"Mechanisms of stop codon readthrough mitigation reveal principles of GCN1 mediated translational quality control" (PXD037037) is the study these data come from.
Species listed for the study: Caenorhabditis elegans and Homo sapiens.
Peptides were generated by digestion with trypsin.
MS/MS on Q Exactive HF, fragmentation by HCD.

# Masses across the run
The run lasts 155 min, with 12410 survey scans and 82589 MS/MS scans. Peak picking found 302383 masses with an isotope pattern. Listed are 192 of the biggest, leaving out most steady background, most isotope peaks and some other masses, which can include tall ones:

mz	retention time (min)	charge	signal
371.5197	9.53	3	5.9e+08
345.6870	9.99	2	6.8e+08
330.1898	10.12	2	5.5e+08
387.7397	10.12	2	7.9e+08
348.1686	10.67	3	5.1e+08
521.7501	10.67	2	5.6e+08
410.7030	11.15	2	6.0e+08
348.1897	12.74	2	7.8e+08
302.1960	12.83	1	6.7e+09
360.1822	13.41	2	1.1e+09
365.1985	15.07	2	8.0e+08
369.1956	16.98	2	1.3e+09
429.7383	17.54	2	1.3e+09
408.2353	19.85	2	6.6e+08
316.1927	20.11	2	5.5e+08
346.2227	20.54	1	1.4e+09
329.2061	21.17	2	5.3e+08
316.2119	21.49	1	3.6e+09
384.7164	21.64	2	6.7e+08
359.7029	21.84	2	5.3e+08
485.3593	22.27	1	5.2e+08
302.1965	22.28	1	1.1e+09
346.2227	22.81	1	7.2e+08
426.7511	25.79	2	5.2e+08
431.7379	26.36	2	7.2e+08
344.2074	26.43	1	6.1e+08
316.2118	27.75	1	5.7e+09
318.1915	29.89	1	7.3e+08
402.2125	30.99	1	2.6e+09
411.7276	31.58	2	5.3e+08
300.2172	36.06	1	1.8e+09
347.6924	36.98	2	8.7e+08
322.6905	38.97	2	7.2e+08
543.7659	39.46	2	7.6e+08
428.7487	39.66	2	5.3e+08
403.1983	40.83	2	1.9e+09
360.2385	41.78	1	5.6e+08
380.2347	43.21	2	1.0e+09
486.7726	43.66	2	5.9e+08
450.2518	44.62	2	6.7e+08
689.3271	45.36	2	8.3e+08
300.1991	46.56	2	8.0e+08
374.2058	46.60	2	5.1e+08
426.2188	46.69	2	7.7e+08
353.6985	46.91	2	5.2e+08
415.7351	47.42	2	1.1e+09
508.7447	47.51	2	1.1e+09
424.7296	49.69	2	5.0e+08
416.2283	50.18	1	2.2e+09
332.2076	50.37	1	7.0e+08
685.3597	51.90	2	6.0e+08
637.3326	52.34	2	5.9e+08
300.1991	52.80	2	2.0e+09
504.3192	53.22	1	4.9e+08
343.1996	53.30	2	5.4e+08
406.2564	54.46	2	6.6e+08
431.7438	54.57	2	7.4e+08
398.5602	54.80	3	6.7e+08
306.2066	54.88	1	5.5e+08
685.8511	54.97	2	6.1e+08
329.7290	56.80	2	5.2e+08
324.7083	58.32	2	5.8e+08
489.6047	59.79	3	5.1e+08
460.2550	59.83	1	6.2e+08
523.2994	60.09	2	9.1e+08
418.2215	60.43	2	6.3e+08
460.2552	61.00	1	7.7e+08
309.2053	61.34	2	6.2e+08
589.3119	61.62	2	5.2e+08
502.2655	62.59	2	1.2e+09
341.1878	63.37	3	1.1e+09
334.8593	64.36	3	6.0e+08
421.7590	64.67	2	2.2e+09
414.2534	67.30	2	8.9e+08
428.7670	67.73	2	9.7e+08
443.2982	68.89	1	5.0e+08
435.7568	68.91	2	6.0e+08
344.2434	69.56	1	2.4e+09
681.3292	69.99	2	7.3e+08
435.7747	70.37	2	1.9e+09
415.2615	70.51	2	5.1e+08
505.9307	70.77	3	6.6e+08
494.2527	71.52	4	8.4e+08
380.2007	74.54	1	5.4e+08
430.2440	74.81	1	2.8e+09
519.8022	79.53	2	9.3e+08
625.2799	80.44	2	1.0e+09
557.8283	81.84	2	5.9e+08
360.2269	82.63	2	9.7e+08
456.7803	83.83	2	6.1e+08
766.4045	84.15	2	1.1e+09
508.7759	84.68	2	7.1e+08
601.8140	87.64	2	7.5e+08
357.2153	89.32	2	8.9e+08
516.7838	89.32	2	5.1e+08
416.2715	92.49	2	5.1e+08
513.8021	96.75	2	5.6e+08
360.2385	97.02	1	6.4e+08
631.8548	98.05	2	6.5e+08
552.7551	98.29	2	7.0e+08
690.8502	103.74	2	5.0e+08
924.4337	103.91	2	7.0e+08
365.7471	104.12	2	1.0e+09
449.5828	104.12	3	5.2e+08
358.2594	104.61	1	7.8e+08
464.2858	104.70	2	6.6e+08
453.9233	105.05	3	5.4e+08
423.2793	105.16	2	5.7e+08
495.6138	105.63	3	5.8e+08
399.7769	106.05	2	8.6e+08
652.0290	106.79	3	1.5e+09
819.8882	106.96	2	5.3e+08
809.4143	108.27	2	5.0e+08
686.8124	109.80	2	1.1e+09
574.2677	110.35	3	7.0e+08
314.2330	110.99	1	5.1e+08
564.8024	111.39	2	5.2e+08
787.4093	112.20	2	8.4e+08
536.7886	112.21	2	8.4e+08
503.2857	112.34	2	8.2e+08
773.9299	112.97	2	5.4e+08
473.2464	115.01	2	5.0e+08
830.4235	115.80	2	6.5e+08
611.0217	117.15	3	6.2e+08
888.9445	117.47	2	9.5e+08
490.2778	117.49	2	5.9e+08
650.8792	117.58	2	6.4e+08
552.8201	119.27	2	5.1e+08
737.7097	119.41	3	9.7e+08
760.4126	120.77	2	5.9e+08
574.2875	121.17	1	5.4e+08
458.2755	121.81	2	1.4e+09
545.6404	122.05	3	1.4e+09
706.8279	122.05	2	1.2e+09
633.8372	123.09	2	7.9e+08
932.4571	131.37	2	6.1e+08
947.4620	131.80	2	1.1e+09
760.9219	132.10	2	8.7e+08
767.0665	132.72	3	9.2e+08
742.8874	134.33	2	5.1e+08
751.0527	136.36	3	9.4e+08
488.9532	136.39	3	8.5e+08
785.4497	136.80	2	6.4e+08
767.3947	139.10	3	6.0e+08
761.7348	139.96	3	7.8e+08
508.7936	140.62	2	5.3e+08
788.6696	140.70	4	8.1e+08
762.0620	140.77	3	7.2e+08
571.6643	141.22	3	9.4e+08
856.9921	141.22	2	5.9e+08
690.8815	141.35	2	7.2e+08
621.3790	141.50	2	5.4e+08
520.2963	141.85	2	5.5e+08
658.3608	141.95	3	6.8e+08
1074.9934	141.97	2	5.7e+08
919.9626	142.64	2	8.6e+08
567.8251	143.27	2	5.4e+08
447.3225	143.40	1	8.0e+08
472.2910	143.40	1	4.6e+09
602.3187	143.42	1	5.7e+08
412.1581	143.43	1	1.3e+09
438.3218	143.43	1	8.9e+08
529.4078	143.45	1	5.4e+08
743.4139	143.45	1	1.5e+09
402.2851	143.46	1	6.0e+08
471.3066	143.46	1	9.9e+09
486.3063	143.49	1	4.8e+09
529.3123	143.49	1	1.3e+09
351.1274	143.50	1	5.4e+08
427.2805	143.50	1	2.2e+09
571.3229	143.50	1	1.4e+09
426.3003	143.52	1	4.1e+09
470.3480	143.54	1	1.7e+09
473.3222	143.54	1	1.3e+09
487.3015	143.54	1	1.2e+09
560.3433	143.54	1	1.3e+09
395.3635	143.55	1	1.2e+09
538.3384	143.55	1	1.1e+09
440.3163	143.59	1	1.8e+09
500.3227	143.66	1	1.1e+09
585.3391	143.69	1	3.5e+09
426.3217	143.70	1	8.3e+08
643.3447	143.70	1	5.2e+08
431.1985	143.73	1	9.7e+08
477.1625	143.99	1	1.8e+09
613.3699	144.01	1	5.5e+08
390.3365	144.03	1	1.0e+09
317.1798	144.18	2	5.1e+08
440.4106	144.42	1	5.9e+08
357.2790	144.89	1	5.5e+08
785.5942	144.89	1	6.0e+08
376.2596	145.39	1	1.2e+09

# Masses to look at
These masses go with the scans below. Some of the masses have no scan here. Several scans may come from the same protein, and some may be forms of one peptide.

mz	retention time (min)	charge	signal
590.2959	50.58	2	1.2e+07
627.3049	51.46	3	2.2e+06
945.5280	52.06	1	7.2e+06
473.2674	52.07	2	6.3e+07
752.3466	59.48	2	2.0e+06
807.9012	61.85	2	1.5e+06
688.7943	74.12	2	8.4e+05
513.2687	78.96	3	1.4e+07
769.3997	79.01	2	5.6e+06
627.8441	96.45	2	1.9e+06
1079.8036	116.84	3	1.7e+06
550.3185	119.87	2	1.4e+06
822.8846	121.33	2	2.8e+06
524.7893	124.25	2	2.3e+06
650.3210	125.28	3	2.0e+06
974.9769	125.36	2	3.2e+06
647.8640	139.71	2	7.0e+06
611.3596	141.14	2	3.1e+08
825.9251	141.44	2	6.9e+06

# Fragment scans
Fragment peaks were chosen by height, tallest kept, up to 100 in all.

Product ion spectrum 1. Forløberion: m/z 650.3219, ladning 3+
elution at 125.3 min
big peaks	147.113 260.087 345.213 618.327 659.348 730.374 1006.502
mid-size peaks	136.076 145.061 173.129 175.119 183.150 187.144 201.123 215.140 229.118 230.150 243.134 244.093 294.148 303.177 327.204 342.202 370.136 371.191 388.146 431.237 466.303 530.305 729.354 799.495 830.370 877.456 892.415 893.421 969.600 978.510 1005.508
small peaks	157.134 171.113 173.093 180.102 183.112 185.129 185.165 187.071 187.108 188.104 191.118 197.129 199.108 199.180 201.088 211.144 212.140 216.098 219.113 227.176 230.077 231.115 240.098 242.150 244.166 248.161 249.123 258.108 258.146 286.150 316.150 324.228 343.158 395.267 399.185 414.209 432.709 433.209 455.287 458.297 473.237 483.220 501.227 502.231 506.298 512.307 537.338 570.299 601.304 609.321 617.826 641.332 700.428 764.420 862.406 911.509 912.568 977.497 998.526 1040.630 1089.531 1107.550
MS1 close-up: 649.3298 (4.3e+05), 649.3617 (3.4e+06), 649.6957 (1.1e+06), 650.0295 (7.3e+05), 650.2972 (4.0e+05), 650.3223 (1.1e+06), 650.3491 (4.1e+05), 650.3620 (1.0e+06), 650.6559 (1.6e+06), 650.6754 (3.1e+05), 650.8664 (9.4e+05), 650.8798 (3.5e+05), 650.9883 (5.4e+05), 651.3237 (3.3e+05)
Shortlist:
- IEQMVNDLEFAEVQQR (0.99)
Fragment ions: 175.119 y1, 303.177 y2, 431.237 y3, 530.305 y4, 659.348 y5, 730.374 y6, 877.456 y7, 1006.502 y8, 243.134 b2, 371.191 b3, 502.231 b4, 601.304 b5, 830.370 b7, 286.150 y2-17, 414.209 y3-17, 641.332 y5-18, 215.140 a2

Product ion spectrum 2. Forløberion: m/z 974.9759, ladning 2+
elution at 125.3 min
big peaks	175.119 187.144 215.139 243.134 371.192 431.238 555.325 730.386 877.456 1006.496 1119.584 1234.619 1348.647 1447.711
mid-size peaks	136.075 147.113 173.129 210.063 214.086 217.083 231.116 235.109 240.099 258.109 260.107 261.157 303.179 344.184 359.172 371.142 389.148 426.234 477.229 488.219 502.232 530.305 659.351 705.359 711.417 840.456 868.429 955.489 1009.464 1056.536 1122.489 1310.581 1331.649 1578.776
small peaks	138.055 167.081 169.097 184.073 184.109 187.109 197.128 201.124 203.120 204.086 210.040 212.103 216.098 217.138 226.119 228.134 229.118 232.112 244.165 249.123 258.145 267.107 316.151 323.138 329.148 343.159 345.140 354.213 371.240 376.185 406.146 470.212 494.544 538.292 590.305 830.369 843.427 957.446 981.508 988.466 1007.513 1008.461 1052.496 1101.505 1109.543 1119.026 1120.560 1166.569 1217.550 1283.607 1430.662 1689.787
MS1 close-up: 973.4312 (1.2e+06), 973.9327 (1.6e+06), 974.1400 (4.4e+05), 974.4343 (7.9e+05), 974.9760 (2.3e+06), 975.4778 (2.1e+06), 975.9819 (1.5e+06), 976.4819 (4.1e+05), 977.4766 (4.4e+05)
Same neutral mass as scan 1, at another charge and at about the same time. The peaks in common include scan 1's y1, y2, y3, y4, y5, y6, y7 and y8.
Shortlist:
- IEQMVNDLEFAEVQQR (0.99)
Fragment ions: 175.119 y1, 303.179 y2, 431.238 y3, 530.305 y4, 659.351 y5, 730.386 y6, 877.456 y7, 1006.496 y8, 1119.584 y9, 1234.619 y10, 1348.647 y11, 1447.711 y12, 1578.776 y13, 243.134 b2, 371.192 b3, 502.232 b4, 830.369 b7, 1331.649 y11-17, 1689.787 y14-17, 215.139 a2, 201.124 int(DL-28), 203.120 int(MV-28), 228.134 int(VQ), 229.118 int(DL), 231.116 int(MV), 232.112 int(QM-28), 240.099 int(EQ-18), 258.109 int(EQ), 260.107 int(QM), 329.148 int(VND), 343.159 int(NDL), 359.172 int(QMV), 371.142 int(EQM-18), 389.148 int(EQM), 488.219 int(EQMV)
Likely co-fragmented peptide: TLEFM[+15.9949]WNTSDDITDNK (2+), giving 147.113 y1, 261.157 y2, 344.184 b3, 376.185 y3, 477.229 y4, 1122.489 y10

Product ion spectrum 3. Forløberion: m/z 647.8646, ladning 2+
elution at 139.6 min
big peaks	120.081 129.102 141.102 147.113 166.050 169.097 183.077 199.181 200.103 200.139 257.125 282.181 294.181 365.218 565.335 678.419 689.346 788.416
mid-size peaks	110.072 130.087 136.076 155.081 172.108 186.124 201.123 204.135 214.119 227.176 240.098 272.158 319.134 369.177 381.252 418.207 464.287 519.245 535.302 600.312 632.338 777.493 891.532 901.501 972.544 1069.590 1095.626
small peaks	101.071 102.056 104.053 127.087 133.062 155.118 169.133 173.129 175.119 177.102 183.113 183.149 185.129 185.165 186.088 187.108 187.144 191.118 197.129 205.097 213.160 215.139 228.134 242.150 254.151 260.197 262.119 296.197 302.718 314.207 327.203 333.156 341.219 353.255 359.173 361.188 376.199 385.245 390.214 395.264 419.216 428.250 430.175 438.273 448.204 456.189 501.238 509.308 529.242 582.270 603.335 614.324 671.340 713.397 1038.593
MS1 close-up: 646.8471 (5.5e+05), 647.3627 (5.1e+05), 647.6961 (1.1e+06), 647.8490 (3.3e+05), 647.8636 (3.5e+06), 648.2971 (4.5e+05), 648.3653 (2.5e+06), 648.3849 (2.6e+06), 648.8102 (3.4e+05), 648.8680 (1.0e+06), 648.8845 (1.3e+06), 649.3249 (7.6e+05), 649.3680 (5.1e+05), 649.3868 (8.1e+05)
Shortlist:
- AQGFNVITVAFK (0.99)
Fragment ions: 147.113 y1, 294.181 y2, 365.218 y3, 464.287 y4, 565.335 y5, 678.419 y6, 777.493 y7, 891.532 y8, 1038.593 y9, 1095.626 y10, 200.103 b2, 257.125 b3, 129.102 y1-18, 130.087 y1-17, 603.335 y11-18(2+), 183.077 b2-17, 240.098 b3-17, 172.108 a2, 296.197 int(VIT-18), 314.207 int(VIT), 327.203 int(NVI), 333.156 int(QGF), 361.188 int(FNV), 385.245 int(ITVA), 418.207 int(GFNV), 428.250 int(NVIT), 101.071 imm Q, 120.081 imm F

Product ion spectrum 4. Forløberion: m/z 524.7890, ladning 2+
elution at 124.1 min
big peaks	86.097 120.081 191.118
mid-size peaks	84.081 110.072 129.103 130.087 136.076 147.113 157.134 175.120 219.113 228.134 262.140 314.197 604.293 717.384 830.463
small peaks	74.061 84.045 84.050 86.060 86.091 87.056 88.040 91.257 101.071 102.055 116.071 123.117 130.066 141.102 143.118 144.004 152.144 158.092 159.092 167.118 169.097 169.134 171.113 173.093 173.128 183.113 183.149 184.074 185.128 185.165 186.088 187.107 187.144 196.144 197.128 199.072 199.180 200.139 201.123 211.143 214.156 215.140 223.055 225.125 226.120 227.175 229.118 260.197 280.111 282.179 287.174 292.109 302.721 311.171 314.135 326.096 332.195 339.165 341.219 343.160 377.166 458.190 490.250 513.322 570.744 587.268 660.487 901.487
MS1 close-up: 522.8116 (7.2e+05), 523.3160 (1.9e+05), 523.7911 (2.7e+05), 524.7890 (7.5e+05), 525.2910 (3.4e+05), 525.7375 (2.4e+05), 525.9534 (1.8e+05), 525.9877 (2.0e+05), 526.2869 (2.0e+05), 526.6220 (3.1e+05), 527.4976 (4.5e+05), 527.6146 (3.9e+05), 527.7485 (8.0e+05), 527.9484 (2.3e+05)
Shortlist:
- FALLNLDDK (0.99)
Fragment ions: 147.113 y1, 262.140 y2, 377.166 y3, 490.250 y4, 604.293 y5, 717.384 y6, 830.463 y7, 901.487 y8, 219.113 b2, 332.195 b3, 129.103 y1-18, 130.087 y1-17, 587.268 y5-17, 191.118 a2, 157.134 int(AL-28), 185.128 int(AL), 199.180 int(LL-28), 200.139 int(LN-28), 201.123 int(LD-28), 227.175 int(LL), 228.134 int(LN), 229.118 int(LD), 341.219 int(LLN), 343.160 int(NLD), 458.190 int(NLDD), 84.081 imm K-17, 86.097 imm L/I, 87.056 imm N, 88.040 imm D, 120.081 imm F

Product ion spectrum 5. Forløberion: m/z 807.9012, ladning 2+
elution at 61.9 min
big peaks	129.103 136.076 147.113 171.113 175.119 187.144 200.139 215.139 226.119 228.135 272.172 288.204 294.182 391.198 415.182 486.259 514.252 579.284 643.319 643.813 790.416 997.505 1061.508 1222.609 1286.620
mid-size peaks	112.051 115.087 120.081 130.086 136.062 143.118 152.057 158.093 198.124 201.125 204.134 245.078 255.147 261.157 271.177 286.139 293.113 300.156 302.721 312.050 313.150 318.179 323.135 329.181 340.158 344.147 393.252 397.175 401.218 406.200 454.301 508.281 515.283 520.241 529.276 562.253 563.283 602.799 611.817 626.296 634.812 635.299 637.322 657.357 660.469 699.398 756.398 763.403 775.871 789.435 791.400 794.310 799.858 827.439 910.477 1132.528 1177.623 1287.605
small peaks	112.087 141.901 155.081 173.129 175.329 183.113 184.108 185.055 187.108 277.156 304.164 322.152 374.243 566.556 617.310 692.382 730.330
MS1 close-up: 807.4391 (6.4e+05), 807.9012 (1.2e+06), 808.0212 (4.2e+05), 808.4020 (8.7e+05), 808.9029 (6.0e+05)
Shortlist:
- TINPQSM[+15.9949]ALNQEPR (0.99)
Fragment ions: 175.119 y1, 272.172 y2, 401.218 y3, 529.276 y4, 643.319 y5, 756.398 y6, 827.439 y7, 1061.508 y9, 1286.620 y11, 643.813 y11(2+), 215.139 b2, 329.181 b3, 158.093 y1-17, 255.147 y2-17, 626.296 y5-17, 910.477 y8-64, 997.505 y9-64, 611.817 y11-64(2+), 634.812 y11-18(2+), 635.299 y11-17(2+), 187.144 a2, 313.150 int(PQS), 112.087 imm R-17

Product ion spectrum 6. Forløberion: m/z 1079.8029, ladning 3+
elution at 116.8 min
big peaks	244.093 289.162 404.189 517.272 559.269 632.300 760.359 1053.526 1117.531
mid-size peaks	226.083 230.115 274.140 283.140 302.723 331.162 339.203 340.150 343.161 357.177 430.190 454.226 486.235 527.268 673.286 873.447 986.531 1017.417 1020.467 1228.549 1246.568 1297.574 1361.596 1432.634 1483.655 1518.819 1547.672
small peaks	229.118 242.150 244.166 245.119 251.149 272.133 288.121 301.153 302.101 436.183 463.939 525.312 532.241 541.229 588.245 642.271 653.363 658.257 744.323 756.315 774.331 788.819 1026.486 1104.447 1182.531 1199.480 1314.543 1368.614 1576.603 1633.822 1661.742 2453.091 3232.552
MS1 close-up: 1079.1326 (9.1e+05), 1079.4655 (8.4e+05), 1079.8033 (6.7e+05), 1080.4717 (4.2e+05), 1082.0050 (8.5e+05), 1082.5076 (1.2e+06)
Shortlist:
- AASAEETNNESEVNELDADEPM[+15.9949]LQDLDNR as its M+2 isotope (0.80)
- AASAEETNNESEVN[+0.9840]ELDADEPM[+15.9949]LQDLDNR as its M+1 isotope (0.20)
Either deamidation, or the instrument picked a heavier isotope.
Fragment ions, taking the likeliest candidate: 289.162 y2, 404.189 y3, 517.272 y4, 632.300 y5, 760.359 y6, 873.447 y7, 1020.467 y8, 1117.531 y9, 559.269 y9(2+), 1246.568 y10, 1361.596 y11, 1432.634 y12, 1547.672 y13, 230.115 b3, 301.153 b4, 430.190 b5, 774.331 b8, 1017.417 b10, 1104.447 b11, 272.133 y2-17, 1053.526 y9-64, 527.268 y9-64(2+), 1228.549 y10-18, 283.140 b4-18, 541.229 b6-18, 642.271 b7-18, 756.315 b8-18, 1314.543 b13-18, 226.083 int(NE-18), 229.118 int(EV), 242.150 int(LQ), 244.093 int(NE), 288.121 int(SAE), 302.101 int(DAD), 343.161 int(EVN), 357.177 int(NEL), 486.235 int(PM[+15.9949]LQ)

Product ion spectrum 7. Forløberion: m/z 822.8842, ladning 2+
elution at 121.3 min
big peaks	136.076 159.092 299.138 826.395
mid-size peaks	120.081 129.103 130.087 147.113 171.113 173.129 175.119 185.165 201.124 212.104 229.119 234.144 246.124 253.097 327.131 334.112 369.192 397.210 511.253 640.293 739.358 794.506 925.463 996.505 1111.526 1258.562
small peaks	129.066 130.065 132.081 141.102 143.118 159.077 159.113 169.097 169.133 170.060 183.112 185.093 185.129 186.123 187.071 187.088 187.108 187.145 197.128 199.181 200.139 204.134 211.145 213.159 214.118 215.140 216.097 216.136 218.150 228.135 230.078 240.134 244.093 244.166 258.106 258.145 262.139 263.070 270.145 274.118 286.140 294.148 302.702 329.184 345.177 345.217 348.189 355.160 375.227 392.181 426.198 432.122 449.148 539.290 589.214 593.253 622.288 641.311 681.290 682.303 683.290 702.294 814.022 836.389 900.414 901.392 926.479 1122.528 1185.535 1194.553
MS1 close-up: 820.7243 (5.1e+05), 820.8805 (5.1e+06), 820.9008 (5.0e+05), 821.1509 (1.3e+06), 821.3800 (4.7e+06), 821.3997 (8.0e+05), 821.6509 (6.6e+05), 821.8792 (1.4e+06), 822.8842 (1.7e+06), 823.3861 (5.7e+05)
Shortlist:
- LSWM[+15.9949]DAVSVENYSK (0.99)
Fragment ions: 147.113 y1, 234.144 y2, 397.210 y3, 511.253 y4, 640.293 y5, 739.358 y6, 826.395 y7, 925.463 y8, 996.505 y9, 1111.526 y10, 1258.562 y11, 201.124 b2, 129.103 y1-18, 130.087 y1-17, 216.136 y2-18, 622.288 y5-18, 183.112 b2-18, 369.192 b3-18, 702.294 b6-18, 173.129 a2, 143.118 int(AV-28), 159.077 int(DA-28), 159.113 int(VS-28), 169.097 int(VS-18), 171.113 int(AV), 187.071 int(DA), 187.108 int(VS), 216.097 int(EN-28), 229.119 int(VE), 240.134 int(AVS-18), 244.093 int(EN), 246.124 int(SW-28), 258.145 int(AVS), 263.070 int(M[+15.9949]D), 274.118 int(SW), 286.140 int(DAV), 449.148 int(WM[+15.9949]D), 136.076 imm Y, 159.092 imm W

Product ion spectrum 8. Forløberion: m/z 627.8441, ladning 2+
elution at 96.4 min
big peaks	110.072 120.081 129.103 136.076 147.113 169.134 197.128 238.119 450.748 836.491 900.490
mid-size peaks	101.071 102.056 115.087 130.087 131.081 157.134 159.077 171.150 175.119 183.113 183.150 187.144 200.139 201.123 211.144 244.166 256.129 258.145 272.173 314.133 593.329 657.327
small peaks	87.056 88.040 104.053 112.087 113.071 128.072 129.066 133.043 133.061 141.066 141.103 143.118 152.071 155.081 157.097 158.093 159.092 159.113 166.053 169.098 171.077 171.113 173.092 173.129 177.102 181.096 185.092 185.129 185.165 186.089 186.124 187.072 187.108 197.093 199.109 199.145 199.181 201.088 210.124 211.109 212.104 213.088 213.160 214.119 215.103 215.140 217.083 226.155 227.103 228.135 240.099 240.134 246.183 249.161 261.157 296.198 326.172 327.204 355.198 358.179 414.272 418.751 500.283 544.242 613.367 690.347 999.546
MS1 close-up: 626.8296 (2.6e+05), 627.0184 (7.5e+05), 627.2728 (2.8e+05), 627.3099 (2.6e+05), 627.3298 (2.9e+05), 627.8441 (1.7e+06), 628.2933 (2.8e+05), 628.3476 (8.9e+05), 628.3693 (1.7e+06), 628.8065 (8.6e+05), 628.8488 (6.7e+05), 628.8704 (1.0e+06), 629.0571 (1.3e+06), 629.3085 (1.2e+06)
Shortlist:
- GTPVPLM[+15.9949]EGLPK (0.99)
Fragment ions: 147.113 y1, 244.166 y2, 414.272 y4, 690.347 y6, 900.490 y8, 450.748 y8(2+), 500.283 y9(2+), 159.077 b2, 256.129 b3, 355.198 b4, 129.103 y1-18, 130.087 y1-17, 226.155 y2-18, 836.491 y8-64, 418.751 y8-64(2+), 141.066 b2-18, 238.119 b3-18, 131.081 a2, 228.135 a3, 327.204 a4, 358.179 int(PLM[+15.9949]), 544.242 int(PLM[+15.9949]EG), 657.327 int(PLM[+15.9949]EGL), 102.056 imm E, 104.053 imm M

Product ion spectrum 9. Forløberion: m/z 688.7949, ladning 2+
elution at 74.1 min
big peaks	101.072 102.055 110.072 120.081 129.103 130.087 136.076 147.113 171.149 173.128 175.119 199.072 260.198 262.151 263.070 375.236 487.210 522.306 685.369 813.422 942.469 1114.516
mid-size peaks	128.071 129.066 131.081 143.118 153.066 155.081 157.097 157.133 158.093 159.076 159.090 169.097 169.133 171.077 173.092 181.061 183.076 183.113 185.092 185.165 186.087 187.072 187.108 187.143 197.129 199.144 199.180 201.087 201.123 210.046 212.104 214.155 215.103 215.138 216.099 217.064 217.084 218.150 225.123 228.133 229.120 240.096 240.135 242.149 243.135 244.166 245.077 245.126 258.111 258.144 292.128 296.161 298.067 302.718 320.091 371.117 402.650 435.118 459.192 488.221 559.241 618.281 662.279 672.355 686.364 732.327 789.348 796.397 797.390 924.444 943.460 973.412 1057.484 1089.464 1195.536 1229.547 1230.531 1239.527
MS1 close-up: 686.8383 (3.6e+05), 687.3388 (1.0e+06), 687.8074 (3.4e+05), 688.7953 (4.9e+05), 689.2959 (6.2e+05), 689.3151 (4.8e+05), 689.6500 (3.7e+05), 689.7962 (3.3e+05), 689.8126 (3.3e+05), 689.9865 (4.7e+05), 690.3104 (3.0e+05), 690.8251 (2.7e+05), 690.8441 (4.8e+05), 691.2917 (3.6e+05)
Shortlist:
- M[+15.9949]N[+0.9840]GDEQYFISR (0.99)
Fragment ions: 175.119 y1, 262.151 y2, 375.236 y3, 522.306 y4, 685.369 y5, 813.422 y6, 942.469 y7, 1114.516 y9, 1229.547 y10, 263.070 b2, 320.091 b3, 435.118 b4, 158.093 y1-17, 245.126 y2-17, 796.397 y6-17, 199.072 b2-64, 371.117 b4-64, 101.072 imm Q, 102.055 imm E, 120.081 imm F, 136.076 imm Y

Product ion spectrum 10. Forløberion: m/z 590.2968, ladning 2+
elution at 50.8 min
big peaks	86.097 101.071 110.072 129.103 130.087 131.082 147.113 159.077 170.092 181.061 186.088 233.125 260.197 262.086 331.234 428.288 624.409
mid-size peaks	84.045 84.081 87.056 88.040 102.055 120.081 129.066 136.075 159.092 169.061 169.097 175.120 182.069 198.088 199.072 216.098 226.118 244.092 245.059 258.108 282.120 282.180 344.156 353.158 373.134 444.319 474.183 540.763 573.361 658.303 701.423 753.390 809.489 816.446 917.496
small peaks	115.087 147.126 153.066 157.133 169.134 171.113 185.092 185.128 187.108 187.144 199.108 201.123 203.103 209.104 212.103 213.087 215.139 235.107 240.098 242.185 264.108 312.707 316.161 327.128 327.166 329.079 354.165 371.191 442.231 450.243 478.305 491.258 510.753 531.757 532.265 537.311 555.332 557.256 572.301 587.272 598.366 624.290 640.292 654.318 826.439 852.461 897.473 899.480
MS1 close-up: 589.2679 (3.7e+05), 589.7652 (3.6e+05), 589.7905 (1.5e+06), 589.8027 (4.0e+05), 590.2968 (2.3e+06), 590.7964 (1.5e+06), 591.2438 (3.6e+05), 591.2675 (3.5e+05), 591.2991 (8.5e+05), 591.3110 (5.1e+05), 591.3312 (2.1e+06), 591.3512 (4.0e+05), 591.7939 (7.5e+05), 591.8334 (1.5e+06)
Shortlist:
- NM[+15.9949]TDQELAIK as its M+1 isotope (0.90)
Fragment ions: 147.113 y1, 260.197 y2, 331.234 y3, 444.319 y4, 573.361 y5, 701.423 y6, 816.446 y7, 917.496 y8, 262.086 b2, 129.103 y1-18, 130.087 y1-17, 242.185 y2-18, 899.480 y8-18, 450.243 y8-18(2+), 198.088 b2-64, 245.059 b2-17, 87.056 a1, 371.191 int(QEL), 373.134 int(DQE), 442.231 int(QELA), 474.183 int(TDQE), 84.045 imm E-18, 84.081 imm K-17, 86.097 imm L/I, 88.040 imm D, 101.071 imm Q, 102.055 imm E

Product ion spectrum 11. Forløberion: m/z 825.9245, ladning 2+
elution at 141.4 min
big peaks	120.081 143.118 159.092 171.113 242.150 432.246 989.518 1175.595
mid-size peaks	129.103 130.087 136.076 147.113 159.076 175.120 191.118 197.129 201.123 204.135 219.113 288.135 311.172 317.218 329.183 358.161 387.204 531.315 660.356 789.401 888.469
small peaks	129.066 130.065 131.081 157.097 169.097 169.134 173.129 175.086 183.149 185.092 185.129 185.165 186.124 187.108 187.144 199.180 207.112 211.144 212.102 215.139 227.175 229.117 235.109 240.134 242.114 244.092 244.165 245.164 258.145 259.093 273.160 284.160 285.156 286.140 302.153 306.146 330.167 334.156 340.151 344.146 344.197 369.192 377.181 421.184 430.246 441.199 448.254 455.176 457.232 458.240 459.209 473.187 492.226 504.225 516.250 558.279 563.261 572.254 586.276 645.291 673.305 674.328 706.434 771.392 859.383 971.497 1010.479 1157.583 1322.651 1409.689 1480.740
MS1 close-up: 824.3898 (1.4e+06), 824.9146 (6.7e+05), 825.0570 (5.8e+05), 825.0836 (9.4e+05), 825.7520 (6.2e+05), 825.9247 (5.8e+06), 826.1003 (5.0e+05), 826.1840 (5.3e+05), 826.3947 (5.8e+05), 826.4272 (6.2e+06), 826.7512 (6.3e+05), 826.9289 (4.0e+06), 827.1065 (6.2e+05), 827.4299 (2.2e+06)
Shortlist:
- AVASFWTVEEVDLGK (0.99)
Fragment ions: 147.113 y1, 204.135 y2, 317.218 y3, 432.246 y4, 531.315 y5, 660.356 y6, 789.401 y7, 888.469 y8, 989.518 y9, 1175.595 y10, 1409.689 y12, 1480.740 y13, 171.113 b2, 242.150 b3, 329.183 b4, 129.103 y1-18, 130.087 y1-17, 186.124 y2-18, 187.108 y2-17, 771.392 y7-18, 971.497 y9-18, 1157.583 y10-18, 311.172 b4-18, 458.240 b5-18, 143.118 a2, 131.081 int(AS-28), 159.076 int(AS), 173.129 int(TV-28), 201.123 int(TV), 207.112 int(SF-28), 229.117 int(VE), 235.109 int(SF), 240.134 int(VAS-18), 258.145 int(VAS), 259.093 int(EE), 286.140 int(DLG), 288.135 int(WT), 306.146 int(ASF), 330.167 int(TVE), 334.156 int(FW), 340.151 int(VEE-18), 344.146 int(EVD), 358.161 int(VEE), 369.192 int(WTV-18), 387.204 int(WTV), 421.184 int(SFW), 457.232 int(VEEV), 459.209 int(TVEE), 473.187 int(EEVD), 492.226 int(ASFW), 516.250 int(WTVE), 120.081 imm F, 159.092 imm W

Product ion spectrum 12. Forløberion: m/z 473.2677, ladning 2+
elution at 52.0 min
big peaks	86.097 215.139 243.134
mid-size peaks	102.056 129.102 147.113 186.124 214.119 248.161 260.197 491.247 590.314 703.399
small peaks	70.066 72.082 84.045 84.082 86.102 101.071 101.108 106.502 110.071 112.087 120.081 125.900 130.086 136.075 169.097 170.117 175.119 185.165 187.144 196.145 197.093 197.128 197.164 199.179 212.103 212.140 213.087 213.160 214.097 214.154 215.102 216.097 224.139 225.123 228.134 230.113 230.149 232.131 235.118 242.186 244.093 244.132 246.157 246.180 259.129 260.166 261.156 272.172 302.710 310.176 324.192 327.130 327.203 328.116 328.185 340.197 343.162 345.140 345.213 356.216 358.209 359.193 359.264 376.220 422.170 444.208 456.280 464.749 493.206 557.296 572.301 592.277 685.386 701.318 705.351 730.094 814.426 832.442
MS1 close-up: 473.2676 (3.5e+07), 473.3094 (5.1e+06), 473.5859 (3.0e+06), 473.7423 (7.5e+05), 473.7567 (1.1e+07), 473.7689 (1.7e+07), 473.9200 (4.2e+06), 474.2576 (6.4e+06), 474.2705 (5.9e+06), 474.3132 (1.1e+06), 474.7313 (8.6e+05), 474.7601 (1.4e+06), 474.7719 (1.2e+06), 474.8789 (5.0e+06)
Shortlist:
- LEIVDQTK (0.99)
Fragment ions: 147.113 y1, 248.161 y2, 376.220 y3, 491.247 y4, 590.314 y5, 703.399 y6, 832.442 y7, 243.134 b2, 356.216 b3, 129.102 y1-18, 130.086 y1-17, 230.149 y2-18, 358.209 y3-18, 359.193 y3-17, 572.301 y5-18, 685.386 y6-18, 814.426 y7-18, 225.123 b2-18, 215.139 a2, 464.749 prec-17(2+), 185.165 int(IV-28), 212.103 int(QT-18), 213.160 int(IV), 215.102 int(VD), 216.097 int(DQ-28), 230.113 int(QT), 244.093 int(DQ), 327.130 int(DQT-18), 328.185 int(IVD), 343.162 int(VDQ), 345.140 int(DQT), 444.208 int(VDQT), 72.082 imm V, 84.045 imm E-18, 84.082 imm K-17, 86.097 imm L/I, 101.071 imm Q, 101.108 imm K, 102.056 imm E

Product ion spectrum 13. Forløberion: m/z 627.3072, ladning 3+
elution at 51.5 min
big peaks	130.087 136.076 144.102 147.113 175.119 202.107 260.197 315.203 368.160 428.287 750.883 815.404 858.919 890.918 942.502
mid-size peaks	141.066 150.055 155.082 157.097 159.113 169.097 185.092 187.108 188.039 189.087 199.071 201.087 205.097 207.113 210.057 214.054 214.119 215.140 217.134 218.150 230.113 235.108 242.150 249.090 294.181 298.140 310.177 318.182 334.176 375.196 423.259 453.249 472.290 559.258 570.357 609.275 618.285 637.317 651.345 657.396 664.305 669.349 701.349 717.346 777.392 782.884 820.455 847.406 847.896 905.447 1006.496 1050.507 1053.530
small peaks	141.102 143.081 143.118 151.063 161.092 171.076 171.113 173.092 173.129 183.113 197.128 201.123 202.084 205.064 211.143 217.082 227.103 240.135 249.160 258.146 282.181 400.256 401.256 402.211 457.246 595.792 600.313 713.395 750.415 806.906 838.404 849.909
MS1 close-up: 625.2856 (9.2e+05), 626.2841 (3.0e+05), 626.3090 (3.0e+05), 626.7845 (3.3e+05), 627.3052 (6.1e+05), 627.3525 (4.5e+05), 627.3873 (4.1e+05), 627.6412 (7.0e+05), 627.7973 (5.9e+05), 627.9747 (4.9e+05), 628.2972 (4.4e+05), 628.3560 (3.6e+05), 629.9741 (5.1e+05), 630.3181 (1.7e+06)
Shortlist:
- VSEYQRPGVM[+15.9949]VNEAER (0.99)
Fragment ions: 175.119 y1, 375.196 y3, 618.285 y5, 717.346 y6, 559.258 y10(2+), 637.317 y11(2+), 701.349 y12(2+), 782.884 y13(2+), 847.406 y14(2+), 890.918 y15(2+), 187.108 b2, 1053.530 y10-64, 669.349 y12-64(2+), 750.883 y13-64(2+), 815.404 y14-64(2+), 838.404 y14-18(2+), 858.919 y15-64(2+), 169.097 b2-18, 298.140 b3-18, 159.113 a2, 136.076 imm Y
Likely co-fragmented peptide: GM[+15.9949]DDYSAAPIAK (2+), giving 147.113 y1, 205.064 b2, 218.150 y2, 428.287 y4, 570.357 y6, 657.396 y7, 820.455 y8, 1050.507 y10

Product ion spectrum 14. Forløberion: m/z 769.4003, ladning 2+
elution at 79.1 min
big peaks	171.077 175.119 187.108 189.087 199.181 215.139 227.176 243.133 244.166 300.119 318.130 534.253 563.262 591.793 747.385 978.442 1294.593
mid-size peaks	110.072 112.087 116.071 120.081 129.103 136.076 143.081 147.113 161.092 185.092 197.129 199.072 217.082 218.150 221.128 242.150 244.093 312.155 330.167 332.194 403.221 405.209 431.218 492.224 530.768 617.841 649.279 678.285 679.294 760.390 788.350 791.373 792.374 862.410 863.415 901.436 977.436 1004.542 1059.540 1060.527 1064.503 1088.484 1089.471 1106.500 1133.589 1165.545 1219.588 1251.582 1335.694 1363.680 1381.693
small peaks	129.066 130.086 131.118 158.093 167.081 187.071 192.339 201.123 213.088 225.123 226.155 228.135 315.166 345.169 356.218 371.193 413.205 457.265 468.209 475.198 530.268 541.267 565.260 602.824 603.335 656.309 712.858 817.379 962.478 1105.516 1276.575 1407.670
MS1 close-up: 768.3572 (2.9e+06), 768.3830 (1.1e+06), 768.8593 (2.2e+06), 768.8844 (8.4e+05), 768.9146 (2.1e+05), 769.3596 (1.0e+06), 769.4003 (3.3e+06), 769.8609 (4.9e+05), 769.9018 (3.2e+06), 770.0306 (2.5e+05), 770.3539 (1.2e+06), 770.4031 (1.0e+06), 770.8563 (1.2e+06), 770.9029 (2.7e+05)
Shortlist:
- LIETYIRDETER (0.99)
Fragment ions: 175.119 y1, 405.209 y3, 534.253 y4, 649.279 y5, 541.267 y8(2+), 591.793 y9(2+), 656.309 y10(2+), 712.858 y11(2+), 227.176 b2, 356.218 b3, 457.265 b4, 1004.542 b8, 1133.589 b9, 1363.680 b11, 158.093 y1-17, 788.350 y6-17, 901.436 y7-17, 1064.503 y8-17, 1165.545 y9-17, 1294.593 y10-17, 1407.670 y11-17, 199.181 a2, 760.390 prec-18(2+), 112.087 imm R-17, 136.076 imm Y
Likely co-fragmented peptide: TSEIQDALDAC[+57.0215]NAK (2+), giving 147.113 y1, 189.087 b2, 218.150 y2, 318.130 b3, 332.194 y3, 492.224 y4, 563.262 y5, 678.285 y6, 791.373 y7, 862.410 y8, 977.436 y9

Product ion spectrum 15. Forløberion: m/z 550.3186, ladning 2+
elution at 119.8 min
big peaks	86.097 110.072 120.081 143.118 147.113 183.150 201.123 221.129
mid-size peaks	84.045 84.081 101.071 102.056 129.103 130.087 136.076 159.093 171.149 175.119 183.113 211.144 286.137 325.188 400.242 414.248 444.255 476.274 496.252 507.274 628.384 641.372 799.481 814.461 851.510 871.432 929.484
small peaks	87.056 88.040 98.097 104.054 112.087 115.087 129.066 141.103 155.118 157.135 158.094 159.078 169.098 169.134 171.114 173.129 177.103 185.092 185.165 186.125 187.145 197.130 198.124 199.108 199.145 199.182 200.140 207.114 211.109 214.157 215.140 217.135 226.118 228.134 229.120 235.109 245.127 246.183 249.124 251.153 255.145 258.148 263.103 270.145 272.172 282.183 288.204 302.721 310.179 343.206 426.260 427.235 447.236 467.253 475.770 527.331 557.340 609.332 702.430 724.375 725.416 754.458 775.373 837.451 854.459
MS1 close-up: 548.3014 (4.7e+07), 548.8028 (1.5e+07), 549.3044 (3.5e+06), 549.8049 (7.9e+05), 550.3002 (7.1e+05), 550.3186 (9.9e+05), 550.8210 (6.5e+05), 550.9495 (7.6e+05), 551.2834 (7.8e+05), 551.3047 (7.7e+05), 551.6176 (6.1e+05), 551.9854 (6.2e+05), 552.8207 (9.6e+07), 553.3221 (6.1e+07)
Shortlist:
- TFPLNLAAPR (0.99)
Fragment ions: 175.119 y1, 272.172 y2, 343.206 y3, 414.248 y4, 527.331 y5, 641.372 y6, 754.458 y7, 851.510 y8, 426.260 y8(2+), 249.124 b2, 158.094 y1-17, 255.145 y2-17, 221.129 a2, 325.188 int(PLN), 86.097 imm L/I, 87.056 imm N, 112.087 imm R-17, 120.081 imm F

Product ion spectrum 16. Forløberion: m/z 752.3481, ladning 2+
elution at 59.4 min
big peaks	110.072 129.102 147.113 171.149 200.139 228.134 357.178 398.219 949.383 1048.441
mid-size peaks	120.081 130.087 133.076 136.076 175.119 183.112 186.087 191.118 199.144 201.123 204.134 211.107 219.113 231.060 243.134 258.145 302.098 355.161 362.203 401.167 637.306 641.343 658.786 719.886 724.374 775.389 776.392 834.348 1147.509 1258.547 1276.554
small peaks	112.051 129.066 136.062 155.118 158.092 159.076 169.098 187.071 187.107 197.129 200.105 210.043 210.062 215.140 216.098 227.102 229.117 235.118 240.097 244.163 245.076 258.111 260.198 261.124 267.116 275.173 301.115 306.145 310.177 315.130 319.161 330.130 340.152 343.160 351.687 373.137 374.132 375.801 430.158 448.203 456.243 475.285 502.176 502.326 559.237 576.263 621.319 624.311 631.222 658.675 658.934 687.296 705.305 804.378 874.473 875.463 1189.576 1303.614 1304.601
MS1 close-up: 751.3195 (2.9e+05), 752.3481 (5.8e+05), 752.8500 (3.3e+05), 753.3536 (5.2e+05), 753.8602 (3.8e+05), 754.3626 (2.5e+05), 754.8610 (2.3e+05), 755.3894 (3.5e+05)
Shortlist:
- NLEVVDEEQEDGK (0.99)
Fragment ions: 147.113 y1, 204.134 y2, 319.161 y3, 448.203 y4, 576.263 y5, 705.305 y6, 834.348 y7, 949.383 y8, 1048.441 y9, 1147.509 y10, 1276.554 y11, 228.134 b2, 357.178 b3, 456.243 b4, 129.102 y1-18, 130.087 y1-17, 187.107 y2-17, 559.237 y5-17, 687.296 y6-18, 1258.547 y11-18, 211.107 b2-17, 340.152 b3-17, 200.139 a2, 302.098 int(EDG), 373.137 int(QED), 430.158 int(QEDG), 502.176 int(DEEQ)

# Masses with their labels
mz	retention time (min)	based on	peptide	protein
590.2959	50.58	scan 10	NM[+15.9949]TDQELAIK as its M+1 isotope	rpn-11
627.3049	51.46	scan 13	VSEYQRPGVM[+15.9949]VNEAER	rnr-2
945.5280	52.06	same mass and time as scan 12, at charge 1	LEIVDQTK	rnr-2
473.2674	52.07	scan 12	LEIVDQTK	rnr-2
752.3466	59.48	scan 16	NLEVVDEEQEDGK	kcc-2
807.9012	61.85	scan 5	TINPQSM[+15.9949]ALNQEPR	rpn-11
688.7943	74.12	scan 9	M[+15.9949]N[+0.9840]GDEQYFISR	rnr-2
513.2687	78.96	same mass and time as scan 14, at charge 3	LIETYIRDETER	rnr-2
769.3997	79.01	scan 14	LIETYIRDETER	rnr-2
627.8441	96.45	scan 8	GTPVPLM[+15.9949]EGLPK	EKC/KEOPS complex subunit TPRKB (O44566)
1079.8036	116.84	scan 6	AASAEETNNESEVNELDADEPM[+15.9949]LQDLDNR as its M+2 isotope (uncertain)	rnr-2
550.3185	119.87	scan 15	TFPLNLAAPR	ubr-5
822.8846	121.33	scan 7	LSWM[+15.9949]DAVSVENYSK	rpn-11
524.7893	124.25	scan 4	FALLNLDDK	kcc-2
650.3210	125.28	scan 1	IEQMVNDLEFAEVQQR	vps-20
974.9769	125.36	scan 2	IEQMVNDLEFAEVQQR	vps-20
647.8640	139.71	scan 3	AQGFNVITVAFK	VWFA domain-containing protein (Q22579)
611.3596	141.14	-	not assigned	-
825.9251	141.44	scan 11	AVASFWTVEEVDLGK	rnr-2

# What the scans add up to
- Scans 4 and 16: 2 peptides of K+/Cl-Cotransporter (kcc-2, H2KZC3). These scans cover residues 704-712 and 1003-1015 of its 1129 residues.
- Scans 5, 7 and 10: 3 peptides of 26S proteasome non-ATPase regulatory subunit 14 (rpn-11, O76577). These scans cover residues 164-177, 225-238 and 266-275 of its 312 residues.
- Scans 6, 9, 11, 12, 13 and 14: 6 peptides of Ribonucleoside-diphosphate reductase small chain (rnr-2, P42170). These scans cover residues 35-71, 89-103, 111-121, 171-182 and 358-373 of its 381 residues.